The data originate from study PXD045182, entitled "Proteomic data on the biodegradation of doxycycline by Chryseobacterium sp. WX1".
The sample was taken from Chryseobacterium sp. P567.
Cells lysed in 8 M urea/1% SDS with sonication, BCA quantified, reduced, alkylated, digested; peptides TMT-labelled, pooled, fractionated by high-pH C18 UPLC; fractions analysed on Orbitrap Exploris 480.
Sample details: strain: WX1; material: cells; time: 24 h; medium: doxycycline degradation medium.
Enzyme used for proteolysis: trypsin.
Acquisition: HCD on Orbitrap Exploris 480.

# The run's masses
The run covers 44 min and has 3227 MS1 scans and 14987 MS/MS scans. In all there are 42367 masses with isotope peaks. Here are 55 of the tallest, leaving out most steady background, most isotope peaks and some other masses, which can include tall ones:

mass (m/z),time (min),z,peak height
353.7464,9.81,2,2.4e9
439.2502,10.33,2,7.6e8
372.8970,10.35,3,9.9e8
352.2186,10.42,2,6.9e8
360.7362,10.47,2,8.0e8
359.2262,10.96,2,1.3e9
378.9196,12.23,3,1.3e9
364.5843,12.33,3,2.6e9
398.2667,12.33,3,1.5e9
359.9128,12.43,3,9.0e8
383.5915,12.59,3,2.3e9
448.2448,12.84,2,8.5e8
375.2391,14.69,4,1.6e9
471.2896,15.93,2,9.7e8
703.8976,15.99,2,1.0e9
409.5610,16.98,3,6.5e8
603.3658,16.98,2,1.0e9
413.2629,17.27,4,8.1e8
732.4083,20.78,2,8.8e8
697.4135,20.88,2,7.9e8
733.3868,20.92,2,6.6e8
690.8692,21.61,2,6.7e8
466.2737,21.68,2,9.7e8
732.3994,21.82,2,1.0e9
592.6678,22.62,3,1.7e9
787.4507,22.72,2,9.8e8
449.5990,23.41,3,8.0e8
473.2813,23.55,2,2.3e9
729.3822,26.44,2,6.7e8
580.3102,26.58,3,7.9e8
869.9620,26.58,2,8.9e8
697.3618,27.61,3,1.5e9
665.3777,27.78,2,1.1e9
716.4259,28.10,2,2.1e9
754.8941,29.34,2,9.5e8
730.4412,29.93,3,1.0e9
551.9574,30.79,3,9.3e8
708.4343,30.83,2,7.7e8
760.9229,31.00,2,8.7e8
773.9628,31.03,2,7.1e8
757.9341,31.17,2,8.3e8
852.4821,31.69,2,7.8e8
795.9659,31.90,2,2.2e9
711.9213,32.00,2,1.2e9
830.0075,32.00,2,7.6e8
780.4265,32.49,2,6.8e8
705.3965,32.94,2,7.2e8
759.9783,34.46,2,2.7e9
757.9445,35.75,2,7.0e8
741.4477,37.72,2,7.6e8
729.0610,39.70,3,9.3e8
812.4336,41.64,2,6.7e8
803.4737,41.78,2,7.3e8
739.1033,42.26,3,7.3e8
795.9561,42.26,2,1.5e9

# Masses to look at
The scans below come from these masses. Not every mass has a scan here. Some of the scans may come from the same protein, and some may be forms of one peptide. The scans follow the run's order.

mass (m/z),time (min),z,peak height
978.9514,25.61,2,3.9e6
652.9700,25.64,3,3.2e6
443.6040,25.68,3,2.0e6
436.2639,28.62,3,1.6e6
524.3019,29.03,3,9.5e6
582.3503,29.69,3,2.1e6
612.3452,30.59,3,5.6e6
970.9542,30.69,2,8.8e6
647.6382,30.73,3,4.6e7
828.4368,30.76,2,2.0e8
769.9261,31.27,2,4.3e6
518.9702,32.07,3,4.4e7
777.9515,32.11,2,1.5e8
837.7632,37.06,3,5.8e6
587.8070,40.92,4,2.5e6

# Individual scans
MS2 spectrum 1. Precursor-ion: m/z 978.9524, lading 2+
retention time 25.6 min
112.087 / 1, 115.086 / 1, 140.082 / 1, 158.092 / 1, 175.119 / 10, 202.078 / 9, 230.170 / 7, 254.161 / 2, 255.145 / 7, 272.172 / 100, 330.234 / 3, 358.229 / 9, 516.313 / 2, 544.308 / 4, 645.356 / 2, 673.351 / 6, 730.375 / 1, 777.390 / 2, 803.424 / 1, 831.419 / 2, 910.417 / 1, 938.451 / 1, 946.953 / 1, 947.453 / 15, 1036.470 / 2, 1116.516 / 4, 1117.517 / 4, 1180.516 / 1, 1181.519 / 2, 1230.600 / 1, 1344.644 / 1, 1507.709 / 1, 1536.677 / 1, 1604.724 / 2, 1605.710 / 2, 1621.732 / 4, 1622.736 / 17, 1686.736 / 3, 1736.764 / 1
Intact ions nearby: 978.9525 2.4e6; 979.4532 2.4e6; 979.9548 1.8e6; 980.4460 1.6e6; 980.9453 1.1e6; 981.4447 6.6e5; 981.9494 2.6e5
Annotation: y2+ (272.17); y1+ (175.12); b1+ (358.23); y2-NH3+ (255.15); intact tag (230.17); b3+ (673.35); b8-CH4SO+ iso1 (1117.52); b12-CH4SO+ (1621.73); b8-CH4SO+ (1116.52); b2+ (544.31); a1+ (330.23); y6+ (777.39); b5+ (831.42); a3+ (645.36); y2-H2O+ (254.16); a2+ (516.31); b4+ (730.38); a5+ (803.42); y1-NH3+ (158.09); parent-CH4SO++ (946.95); b8+ (1180.52); imm(R-NH3) (112.09)
First choice: (tmt)-QWEGTM(ox)SDINYDPR, probability 0.99
From: Dipeptidyl-peptidase (EU348_11795, A0A411DN70, Chryseobacterium indologenes)

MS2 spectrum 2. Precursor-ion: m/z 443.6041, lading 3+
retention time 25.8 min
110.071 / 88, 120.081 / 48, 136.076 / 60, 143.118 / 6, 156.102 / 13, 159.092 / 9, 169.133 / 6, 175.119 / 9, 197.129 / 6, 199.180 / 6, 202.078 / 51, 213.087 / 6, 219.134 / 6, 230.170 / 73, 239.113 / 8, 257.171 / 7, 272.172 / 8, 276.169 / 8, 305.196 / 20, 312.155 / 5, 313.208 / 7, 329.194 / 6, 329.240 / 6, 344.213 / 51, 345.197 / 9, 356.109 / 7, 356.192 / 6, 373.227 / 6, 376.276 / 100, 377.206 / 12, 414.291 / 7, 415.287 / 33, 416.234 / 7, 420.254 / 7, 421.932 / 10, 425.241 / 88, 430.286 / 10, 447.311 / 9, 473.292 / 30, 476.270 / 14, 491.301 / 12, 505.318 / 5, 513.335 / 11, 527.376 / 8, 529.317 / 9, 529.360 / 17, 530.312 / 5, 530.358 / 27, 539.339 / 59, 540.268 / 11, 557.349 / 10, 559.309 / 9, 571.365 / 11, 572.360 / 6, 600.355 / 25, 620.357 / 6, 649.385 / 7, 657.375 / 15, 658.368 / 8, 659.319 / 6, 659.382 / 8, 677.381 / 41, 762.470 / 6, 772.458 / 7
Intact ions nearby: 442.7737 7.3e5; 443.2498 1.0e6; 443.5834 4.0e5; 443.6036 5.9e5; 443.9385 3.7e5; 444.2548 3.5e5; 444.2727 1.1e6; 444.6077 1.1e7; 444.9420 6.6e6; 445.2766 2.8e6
Annotation: y1+ (376.28); intact tag (230.17); imm(Y) (136.08); y2+ (539.34); imm(F) (120.08); b4+ (677.38); b2+ (473.29); a4+ (649.39); b5-H2O+ (772.46); b3+ (620.36)
First choice: K(tmt)DFGIYK(tmt), probability 0.70
From: Dipeptidyl-peptidase (EU348_11795, A0A411DN70, Chryseobacterium indologenes), if the peptide is right

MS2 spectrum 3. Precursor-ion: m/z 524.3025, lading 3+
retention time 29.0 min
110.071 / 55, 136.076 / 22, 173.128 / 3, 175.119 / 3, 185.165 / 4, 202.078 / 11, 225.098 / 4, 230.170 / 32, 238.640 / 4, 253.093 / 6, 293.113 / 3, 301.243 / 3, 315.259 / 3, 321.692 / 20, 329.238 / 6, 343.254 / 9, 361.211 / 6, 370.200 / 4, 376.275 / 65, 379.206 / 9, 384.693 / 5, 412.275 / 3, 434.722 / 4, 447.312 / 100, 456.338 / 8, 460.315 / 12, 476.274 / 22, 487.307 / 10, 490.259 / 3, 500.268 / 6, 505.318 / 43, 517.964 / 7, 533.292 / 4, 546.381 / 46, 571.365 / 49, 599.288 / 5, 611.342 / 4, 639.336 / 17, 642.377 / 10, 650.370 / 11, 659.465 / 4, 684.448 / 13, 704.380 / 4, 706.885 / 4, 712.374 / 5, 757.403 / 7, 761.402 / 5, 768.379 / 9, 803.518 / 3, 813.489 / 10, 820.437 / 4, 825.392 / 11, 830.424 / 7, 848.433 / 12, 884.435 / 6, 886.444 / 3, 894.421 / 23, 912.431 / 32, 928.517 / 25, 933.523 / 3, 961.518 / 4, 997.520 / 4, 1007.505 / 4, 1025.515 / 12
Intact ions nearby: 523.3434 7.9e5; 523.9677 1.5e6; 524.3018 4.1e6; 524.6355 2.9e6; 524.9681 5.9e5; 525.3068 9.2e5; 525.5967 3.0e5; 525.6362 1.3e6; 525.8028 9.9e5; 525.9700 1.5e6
Annotation: y2+ (447.31); y1+ (376.28); y3+ (546.38); intact tag (230.17); b6+ (912.43); b6-H2O+ (894.42); b2+ (476.27); imm(Y) (136.08); b3+ (639.34); b7+ (1025.52); b6-CH4SO+ (848.43); b5+ (825.39); b4+ (768.38); b1+ (329.24); a6+ (884.44); b5-CH4SO+ (761.40); y4+ (659.47); a7+ (997.52); b7-CH4SO+ (961.52); b7-H2O+ (1007.51); a3+ (611.34); b4-CH4SO+ (704.38); y6+ (803.52); a1+ (301.24); YE internal (293.11); b2-CH4SO+ (412.28)
First choice: (tmt)-VM(ox)YEGSLVAK(tmt), probability 0.99
From: Dipeptidyl-peptidase (EU348_11795, A0A411DN70, Chryseobacterium indologenes)

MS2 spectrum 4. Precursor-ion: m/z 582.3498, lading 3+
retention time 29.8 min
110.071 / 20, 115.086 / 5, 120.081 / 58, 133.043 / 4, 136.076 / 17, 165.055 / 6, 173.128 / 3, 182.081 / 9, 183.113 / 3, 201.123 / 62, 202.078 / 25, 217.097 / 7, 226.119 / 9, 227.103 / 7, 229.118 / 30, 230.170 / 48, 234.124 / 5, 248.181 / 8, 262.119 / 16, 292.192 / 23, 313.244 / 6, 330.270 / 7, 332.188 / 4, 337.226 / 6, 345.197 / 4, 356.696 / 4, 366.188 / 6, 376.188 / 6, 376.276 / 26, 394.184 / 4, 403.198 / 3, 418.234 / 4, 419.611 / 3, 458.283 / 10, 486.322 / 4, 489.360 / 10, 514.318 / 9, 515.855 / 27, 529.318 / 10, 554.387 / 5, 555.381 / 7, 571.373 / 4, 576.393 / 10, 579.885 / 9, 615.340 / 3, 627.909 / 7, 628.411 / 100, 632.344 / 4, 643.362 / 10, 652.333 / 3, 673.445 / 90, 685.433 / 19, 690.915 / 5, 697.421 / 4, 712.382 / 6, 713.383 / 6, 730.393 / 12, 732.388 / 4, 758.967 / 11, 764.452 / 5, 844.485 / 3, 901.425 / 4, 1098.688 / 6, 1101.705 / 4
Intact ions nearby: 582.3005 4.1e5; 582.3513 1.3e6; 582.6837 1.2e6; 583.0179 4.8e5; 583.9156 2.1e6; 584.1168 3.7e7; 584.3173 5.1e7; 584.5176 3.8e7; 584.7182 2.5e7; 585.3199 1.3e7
Annotation: y7++ (628.41); y4+ (673.45); a2+ (201.12); imm(F) (120.08); intact tag (230.17); b2+ (229.12); y5++ (515.86); y1+ (376.28); y8++ (685.43); FN internal (262.12); y9++ (758.97); y2+ (489.36); y3+ (576.39); PQ internal (226.12); y6++ (579.89); b3+ (376.19); y4++ (337.23); FN-CO internal (234.12); QK(tmt) internal (486.32); NPQK(tmt) internal (697.42); y6-NH3++ (571.37)
First choice: DIFNPQK(tmt)PSIK(tmt), probability 0.99
From: Dipeptidyl-peptidase (EU348_11795, A0A411DN70, Chryseobacterium indologenes)

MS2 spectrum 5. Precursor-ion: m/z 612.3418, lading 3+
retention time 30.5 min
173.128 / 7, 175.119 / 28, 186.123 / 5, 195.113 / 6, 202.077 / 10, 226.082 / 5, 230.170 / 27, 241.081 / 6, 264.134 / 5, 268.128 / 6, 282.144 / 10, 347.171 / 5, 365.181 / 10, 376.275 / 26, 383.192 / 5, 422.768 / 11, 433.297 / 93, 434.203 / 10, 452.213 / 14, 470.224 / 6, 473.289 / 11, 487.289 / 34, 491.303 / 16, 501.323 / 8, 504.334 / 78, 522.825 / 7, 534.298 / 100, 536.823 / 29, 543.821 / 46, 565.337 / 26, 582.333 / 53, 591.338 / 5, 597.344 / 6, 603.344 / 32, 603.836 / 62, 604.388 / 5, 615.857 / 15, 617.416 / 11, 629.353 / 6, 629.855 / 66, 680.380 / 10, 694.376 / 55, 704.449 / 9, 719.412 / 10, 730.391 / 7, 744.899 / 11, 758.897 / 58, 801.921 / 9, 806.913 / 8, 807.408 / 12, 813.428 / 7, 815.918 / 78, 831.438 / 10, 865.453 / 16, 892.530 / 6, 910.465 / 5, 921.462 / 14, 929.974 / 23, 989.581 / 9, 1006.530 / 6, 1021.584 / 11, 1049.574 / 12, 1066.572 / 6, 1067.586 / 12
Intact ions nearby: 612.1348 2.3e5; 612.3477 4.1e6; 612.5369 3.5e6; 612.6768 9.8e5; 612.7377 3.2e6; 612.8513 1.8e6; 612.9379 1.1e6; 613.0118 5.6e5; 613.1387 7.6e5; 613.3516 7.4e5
Annotation: intact tag (230.17); y1+ (376.28); y2+ (491.30); y2-H2O+ (473.29); b7+ (831.44); y4+ (719.41); b3+ (501.32); b7-H2O+ (813.43); b6+ (730.39); y3+ (604.39)
First choice: (tmt)-TAVN(deam)GGTLTADIDK(tmt), probability 0.75
From: Dipeptidyl-peptidase (EU348_11795, A0A411DN70, Chryseobacterium indologenes), if the peptide is right

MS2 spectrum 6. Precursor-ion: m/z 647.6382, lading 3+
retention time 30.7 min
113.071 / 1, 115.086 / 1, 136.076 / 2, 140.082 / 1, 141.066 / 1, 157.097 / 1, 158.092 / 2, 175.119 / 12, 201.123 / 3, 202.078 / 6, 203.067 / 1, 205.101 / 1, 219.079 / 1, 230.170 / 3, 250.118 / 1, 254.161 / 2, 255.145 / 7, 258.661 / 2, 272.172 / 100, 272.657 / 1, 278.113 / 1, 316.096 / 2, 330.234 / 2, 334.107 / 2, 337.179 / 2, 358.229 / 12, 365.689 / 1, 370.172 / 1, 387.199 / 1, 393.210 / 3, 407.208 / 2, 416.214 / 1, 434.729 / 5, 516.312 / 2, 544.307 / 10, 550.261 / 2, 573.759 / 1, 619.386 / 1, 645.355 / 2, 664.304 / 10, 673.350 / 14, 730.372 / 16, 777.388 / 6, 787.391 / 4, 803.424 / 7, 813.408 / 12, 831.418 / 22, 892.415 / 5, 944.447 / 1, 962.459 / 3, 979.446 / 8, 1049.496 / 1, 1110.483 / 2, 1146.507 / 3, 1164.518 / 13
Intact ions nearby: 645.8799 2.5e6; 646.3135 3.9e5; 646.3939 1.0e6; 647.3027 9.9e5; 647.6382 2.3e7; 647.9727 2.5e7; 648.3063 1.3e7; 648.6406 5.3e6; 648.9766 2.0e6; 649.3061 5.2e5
Compared with scan 1, the neutral mass is about 16.00 Da lighter. The peaks in common include scan 1's b1+, b2+, b3+, b4+, b5+, y1+, y2+ and y6+. Shifted by that mass: scan 1's b8+ to 1164.52.
Annotation: y2+ (272.17); b5+ (831.42); b4+ (730.37); b3+ (673.35); b8+ (1164.52); b1+ (358.23); b5-H2O+ (813.41); y1+ (175.12); y5+ (664.30); b2+ (544.31); y8+ (979.45); a5+ (803.42); y2-NH3+ (255.15); y6+ (777.39); y7+ (892.42); intact tag (230.17); b6+ (962.46); b8-H2O+ (1146.51); a2+ (516.31); a3+ (645.36); MSD internal (334.11); y4+ (550.26); imm(Y) (136.08); y2-H2O+ (254.16); a1+ (330.23); y1-NH3+ (158.09); MSD-H2O internal (316.10); y9+ (1110.48); b6-H2O+ (944.45); SD internal (203.07); b7+ (1049.50); y3-NH3+ (370.17); MS internal (219.08); y3+ (387.20); NY internal (278.11); NY-CO internal (250.12)
First choice: (tmt)-QWEGTMSDINYDPR, probability 0.99
From: Dipeptidyl-peptidase (EU348_11795, A0A411DN70, Chryseobacterium indologenes)

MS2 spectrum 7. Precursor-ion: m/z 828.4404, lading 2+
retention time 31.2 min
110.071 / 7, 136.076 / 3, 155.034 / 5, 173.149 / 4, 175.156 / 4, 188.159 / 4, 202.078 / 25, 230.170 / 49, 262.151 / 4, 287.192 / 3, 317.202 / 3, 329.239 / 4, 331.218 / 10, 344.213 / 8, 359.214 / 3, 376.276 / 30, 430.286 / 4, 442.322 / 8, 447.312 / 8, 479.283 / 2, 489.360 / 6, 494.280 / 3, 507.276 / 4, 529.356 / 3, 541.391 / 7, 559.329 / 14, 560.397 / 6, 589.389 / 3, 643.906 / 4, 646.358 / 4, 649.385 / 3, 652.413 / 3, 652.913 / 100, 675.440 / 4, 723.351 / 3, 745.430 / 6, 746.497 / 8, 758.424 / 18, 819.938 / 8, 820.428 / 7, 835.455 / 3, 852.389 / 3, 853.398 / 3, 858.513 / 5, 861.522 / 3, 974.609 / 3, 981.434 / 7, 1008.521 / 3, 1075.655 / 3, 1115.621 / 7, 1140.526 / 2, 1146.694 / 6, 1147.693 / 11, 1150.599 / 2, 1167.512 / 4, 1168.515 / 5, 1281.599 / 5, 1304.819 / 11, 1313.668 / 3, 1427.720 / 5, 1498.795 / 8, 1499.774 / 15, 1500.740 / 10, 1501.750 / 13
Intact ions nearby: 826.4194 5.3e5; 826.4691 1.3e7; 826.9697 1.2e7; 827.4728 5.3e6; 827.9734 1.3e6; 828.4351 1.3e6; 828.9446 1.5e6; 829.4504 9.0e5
Annotation: intact tag (230.17); y1+ (376.28); b1+ (344.21); b6+ (981.43); y2+ (489.36); b7+ iso1 (1168.52); y3+ (675.44); b7+ (1167.51); b2+ (507.28); imm(Y) (136.08); b4+ (723.35); b5+ iso1 (853.40); b5+ (852.39); a2+ (479.28)
First choice: (tmt)-NYSEEEWIK(tmt), probability 0.99
From: Arsenate reductase (Glutaredoxin) (EG352_06315, A0A1Z3W200, Chryseobacterium indologenes)

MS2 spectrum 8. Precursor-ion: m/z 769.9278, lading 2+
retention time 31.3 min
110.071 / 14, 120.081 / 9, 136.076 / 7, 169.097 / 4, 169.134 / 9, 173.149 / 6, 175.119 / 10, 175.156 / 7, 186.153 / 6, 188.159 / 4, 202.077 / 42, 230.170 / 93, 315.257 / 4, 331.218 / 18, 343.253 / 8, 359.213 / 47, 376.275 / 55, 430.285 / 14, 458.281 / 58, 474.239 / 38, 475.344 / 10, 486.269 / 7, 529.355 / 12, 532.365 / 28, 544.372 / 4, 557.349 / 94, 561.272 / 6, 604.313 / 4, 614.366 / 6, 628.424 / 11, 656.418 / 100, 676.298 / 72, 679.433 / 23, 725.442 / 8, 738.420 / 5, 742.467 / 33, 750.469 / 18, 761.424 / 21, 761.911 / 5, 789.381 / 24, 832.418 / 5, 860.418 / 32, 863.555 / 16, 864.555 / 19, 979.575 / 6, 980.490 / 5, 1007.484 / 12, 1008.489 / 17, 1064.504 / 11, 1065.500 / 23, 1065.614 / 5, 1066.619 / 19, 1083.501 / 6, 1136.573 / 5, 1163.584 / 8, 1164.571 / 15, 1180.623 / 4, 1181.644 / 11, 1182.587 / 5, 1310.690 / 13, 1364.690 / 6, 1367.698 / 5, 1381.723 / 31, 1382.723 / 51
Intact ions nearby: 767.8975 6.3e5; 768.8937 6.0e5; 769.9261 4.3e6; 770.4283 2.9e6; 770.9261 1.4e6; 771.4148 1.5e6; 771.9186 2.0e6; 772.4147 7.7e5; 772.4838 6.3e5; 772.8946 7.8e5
Annotation: intact tag (230.17); b4+ (676.30); y1+ (376.28); b1+ (359.21); b2+ (474.24); b6+ (860.42); y3+ (532.37); b5+ (789.38); y4+ (679.43); a1+ (331.22); y5+ (750.47); y6+ (863.56); b7+ (1007.48); b8+ (1064.50); y2+ (475.34); imm(F) (120.08); b9+ (1163.58); b3+ (561.27); y8+ (1065.61)
First choice: (tmt)-EDSDLAFGVK(tmt), probability 0.99
From: ABC transporter permease (QX233_13965, A0AAJ1VN84, Chryseobacterium gambrini)

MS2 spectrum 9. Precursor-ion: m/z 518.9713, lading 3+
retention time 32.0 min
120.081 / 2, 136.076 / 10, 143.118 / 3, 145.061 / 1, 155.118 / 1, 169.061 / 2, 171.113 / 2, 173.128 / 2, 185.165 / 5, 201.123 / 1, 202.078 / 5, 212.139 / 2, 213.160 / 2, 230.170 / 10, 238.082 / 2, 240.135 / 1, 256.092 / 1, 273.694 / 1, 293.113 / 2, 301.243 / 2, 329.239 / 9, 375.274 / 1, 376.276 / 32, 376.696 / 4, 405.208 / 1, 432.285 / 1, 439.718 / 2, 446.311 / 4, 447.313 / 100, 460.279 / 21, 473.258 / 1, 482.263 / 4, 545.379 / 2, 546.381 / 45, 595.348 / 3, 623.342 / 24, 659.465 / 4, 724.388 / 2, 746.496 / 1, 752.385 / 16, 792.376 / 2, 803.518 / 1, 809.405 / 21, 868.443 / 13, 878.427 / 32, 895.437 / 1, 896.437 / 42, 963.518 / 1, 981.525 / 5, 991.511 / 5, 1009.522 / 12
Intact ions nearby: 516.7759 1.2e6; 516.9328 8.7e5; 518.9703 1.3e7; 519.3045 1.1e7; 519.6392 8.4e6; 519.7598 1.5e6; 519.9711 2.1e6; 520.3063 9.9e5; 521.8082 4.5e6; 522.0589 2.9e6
Against scan 3, the neutral mass is about 15.99 Da lighter. Shared peaks include that scan's b1+, y1+, y2+, y3+, y4+ and y6+. Moved by the same mass: that scan's b2+ to 460.28, b3+ to 623.34, b4+ to 752.39, b5+ to 809.41, b6+ to 896.44.
Annotation: y2+ (447.31); y3+ (546.38); b6+ (896.44); y1+ (376.28); b6-H2O+ (878.43); b3+ (623.34); b5+ (809.41); b2+ (460.28); b4+ (752.39); a6+ (868.44); b7+ (1009.52); imm(Y) (136.08); intact tag (230.17); b1+ (329.24); b7-H2O+ (991.51); a7+ (981.53); LV-CO internal (185.17); y4+ (659.47); a3+ (595.35); VA-CO internal (143.12); a1+ (301.24); YE internal (293.11); SL-CO internal (173.13); a4+ (724.39); VA internal (171.11); LV internal (213.16); y3++ (273.69); y6+ (803.52); SL internal (201.12); GS internal (145.06); y5+ (746.50); a2+ (432.29)
First choice: (tmt)-VMYEGSLVAK(tmt), probability 0.99
From: Dipeptidyl-peptidase (EU348_11795, A0A411DN70, Chryseobacterium indologenes)

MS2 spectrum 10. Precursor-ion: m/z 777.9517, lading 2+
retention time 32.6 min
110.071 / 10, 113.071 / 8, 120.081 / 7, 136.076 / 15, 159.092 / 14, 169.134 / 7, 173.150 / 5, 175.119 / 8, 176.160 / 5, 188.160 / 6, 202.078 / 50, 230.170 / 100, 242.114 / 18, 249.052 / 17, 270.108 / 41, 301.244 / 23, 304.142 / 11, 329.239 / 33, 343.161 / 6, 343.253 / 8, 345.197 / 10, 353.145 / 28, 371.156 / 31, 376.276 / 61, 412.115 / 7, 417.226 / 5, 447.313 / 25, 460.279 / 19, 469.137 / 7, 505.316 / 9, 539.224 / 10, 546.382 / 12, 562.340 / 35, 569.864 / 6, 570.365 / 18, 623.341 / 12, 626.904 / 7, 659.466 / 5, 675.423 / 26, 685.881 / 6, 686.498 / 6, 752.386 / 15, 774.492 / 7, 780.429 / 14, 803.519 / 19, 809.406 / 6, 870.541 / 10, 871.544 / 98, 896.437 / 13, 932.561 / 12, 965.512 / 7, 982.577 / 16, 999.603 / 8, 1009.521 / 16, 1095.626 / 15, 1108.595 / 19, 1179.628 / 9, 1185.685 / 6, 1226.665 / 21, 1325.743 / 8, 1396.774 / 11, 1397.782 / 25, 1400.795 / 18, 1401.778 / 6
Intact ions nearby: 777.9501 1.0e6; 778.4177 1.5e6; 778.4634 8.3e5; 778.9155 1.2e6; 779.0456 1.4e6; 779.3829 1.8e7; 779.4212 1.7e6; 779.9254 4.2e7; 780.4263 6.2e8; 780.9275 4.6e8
Same neutral mass as scan 9, at another charge. Shared peaks include that scan's b5+, b6+, b7+, y1+, y2+, y3+, y4+ and y6+.
Annotation: intact tag (230.17); y1+ (376.28); b1+ (329.24); y2+ (447.31); a1+ (301.24); y9+ (1226.67); y6+ (803.52); b2+ (460.28); b8+ (1108.60); b7+ (1009.52); y8+ (1095.63); imm(Y) (136.08); b4+ (752.39); b6+ (896.44); y3+ (546.38); y7+ (932.56); b3+ (623.34); b9+ (1179.63); b5+ (809.41); y4+ (659.47)
First choice: (tmt)-VMYEGSLVAK(tmt), probability 0.99
From: Dipeptidyl-peptidase (EU348_11795, A0A411DN70, Chryseobacterium indologenes)

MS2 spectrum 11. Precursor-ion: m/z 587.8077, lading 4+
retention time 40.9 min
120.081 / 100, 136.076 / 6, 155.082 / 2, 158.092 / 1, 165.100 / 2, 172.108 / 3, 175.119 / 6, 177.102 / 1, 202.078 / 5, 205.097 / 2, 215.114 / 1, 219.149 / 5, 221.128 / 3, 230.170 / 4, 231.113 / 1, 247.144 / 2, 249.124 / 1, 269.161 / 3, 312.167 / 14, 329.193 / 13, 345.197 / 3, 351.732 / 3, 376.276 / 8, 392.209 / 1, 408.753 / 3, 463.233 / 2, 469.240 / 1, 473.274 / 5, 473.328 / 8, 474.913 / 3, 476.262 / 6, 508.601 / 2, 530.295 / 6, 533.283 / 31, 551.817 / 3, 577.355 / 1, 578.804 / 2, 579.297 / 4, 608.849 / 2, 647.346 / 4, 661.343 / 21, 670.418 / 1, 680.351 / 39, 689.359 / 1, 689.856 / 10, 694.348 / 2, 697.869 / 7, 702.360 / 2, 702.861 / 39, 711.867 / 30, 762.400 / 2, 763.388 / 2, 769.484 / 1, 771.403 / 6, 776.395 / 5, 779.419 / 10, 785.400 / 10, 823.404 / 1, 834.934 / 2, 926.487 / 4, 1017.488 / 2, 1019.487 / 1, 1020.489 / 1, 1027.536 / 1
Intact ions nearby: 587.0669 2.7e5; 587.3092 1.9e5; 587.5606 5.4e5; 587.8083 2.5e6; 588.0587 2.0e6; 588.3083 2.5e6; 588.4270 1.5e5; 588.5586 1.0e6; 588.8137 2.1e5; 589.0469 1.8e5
Annotation: imm(F) (120.08); b8-H2O++ (702.86); y6+ (680.35); y5+ (533.28); b8++ (711.87); b7++ (661.34); y3-NH3+ (312.17); y3+ (329.19); y7+ (779.42); b9++ (785.40); y1+ (175.12); b5++ (530.30); y4+ (476.26); b4++ (473.27); FV-CO internal (219.15); b9-H2O++ (776.40); intact tag (230.17); b6-NH3++ (579.30); y8+ (926.49); b3++ (408.75); b1+ (345.20); b2++ (351.73); FT-CO internal (221.13); FG internal (205.10); b6-H2O++ (578.80); FV internal (247.14); b10++ (834.93); y3++ (165.10); y7-NH3+ (762.40); PG internal (155.08); y1-NH3+ (158.09); y9+ (1027.54); y2-NH3+ (215.11); FT-H2O internal (231.11); FT internal (249.12); FG-CO internal (177.10)
First choice: (tmt)-DK(tmt)NENDFTFVFGFPGR, probability 0.99
From: Dipeptidyl-peptidase (EU348_11795, A0A411DN70, Chryseobacterium indologenes)

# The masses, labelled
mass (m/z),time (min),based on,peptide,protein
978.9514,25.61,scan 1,(tmt)-QWEGTM(ox)SDINYDPR,Dipeptidyl-peptidase (A0A411DN70)
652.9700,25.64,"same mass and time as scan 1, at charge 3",(tmt)-QWEGTM(ox)SDINYDPR,Dipeptidyl-peptidase (A0A411DN70)
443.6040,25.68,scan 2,K(tmt)DFGIYK(tmt) (uncertain),"Dipeptidyl-peptidase (A0A411DN70), if the peptide is right"
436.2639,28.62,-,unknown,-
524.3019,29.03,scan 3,(tmt)-VM(ox)YEGSLVAK(tmt),Dipeptidyl-peptidase (A0A411DN70)
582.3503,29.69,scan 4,DIFNPQK(tmt)PSIK(tmt),Dipeptidyl-peptidase (A0A411DN70)
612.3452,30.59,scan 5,(tmt)-TAVN(deam)GGTLTADIDK(tmt) (uncertain),"Dipeptidyl-peptidase (A0A411DN70), if the peptide is right"
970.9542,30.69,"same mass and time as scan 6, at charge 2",(tmt)-QWEGTMSDINYDPR,Dipeptidyl-peptidase (A0A411DN70)
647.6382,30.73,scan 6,(tmt)-QWEGTMSDINYDPR,Dipeptidyl-peptidase (A0A411DN70)
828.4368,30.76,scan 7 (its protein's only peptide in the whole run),(tmt)-NYSEEEWIK(tmt),Arsenate reductase (Glutaredoxin) (A0A1Z3W200) (rests on one peptide)
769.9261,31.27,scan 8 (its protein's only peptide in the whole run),(tmt)-EDSDLAFGVK(tmt),ABC transporter permease (A0AAJ1VN84) (rests on one peptide)
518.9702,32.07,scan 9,(tmt)-VMYEGSLVAK(tmt),Dipeptidyl-peptidase (A0A411DN70)
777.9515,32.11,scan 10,(tmt)-VMYEGSLVAK(tmt),Dipeptidyl-peptidase (A0A411DN70)
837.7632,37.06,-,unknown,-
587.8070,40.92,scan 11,(tmt)-DK(tmt)NENDFTFVFGFPGR,Dipeptidyl-peptidase (A0A411DN70)

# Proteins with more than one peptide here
- Scans 1, 3, 4, 6, 9, 10 and 11: 4 peptides of Dipeptidyl-peptidase (EU348_11795, A0A411DN70, Chryseobacterium indologenes). These scans cover residues 47-57, 254-269, 346-355 and 666-679 of its 712 residues. Scans 2 and 5 may belong here too.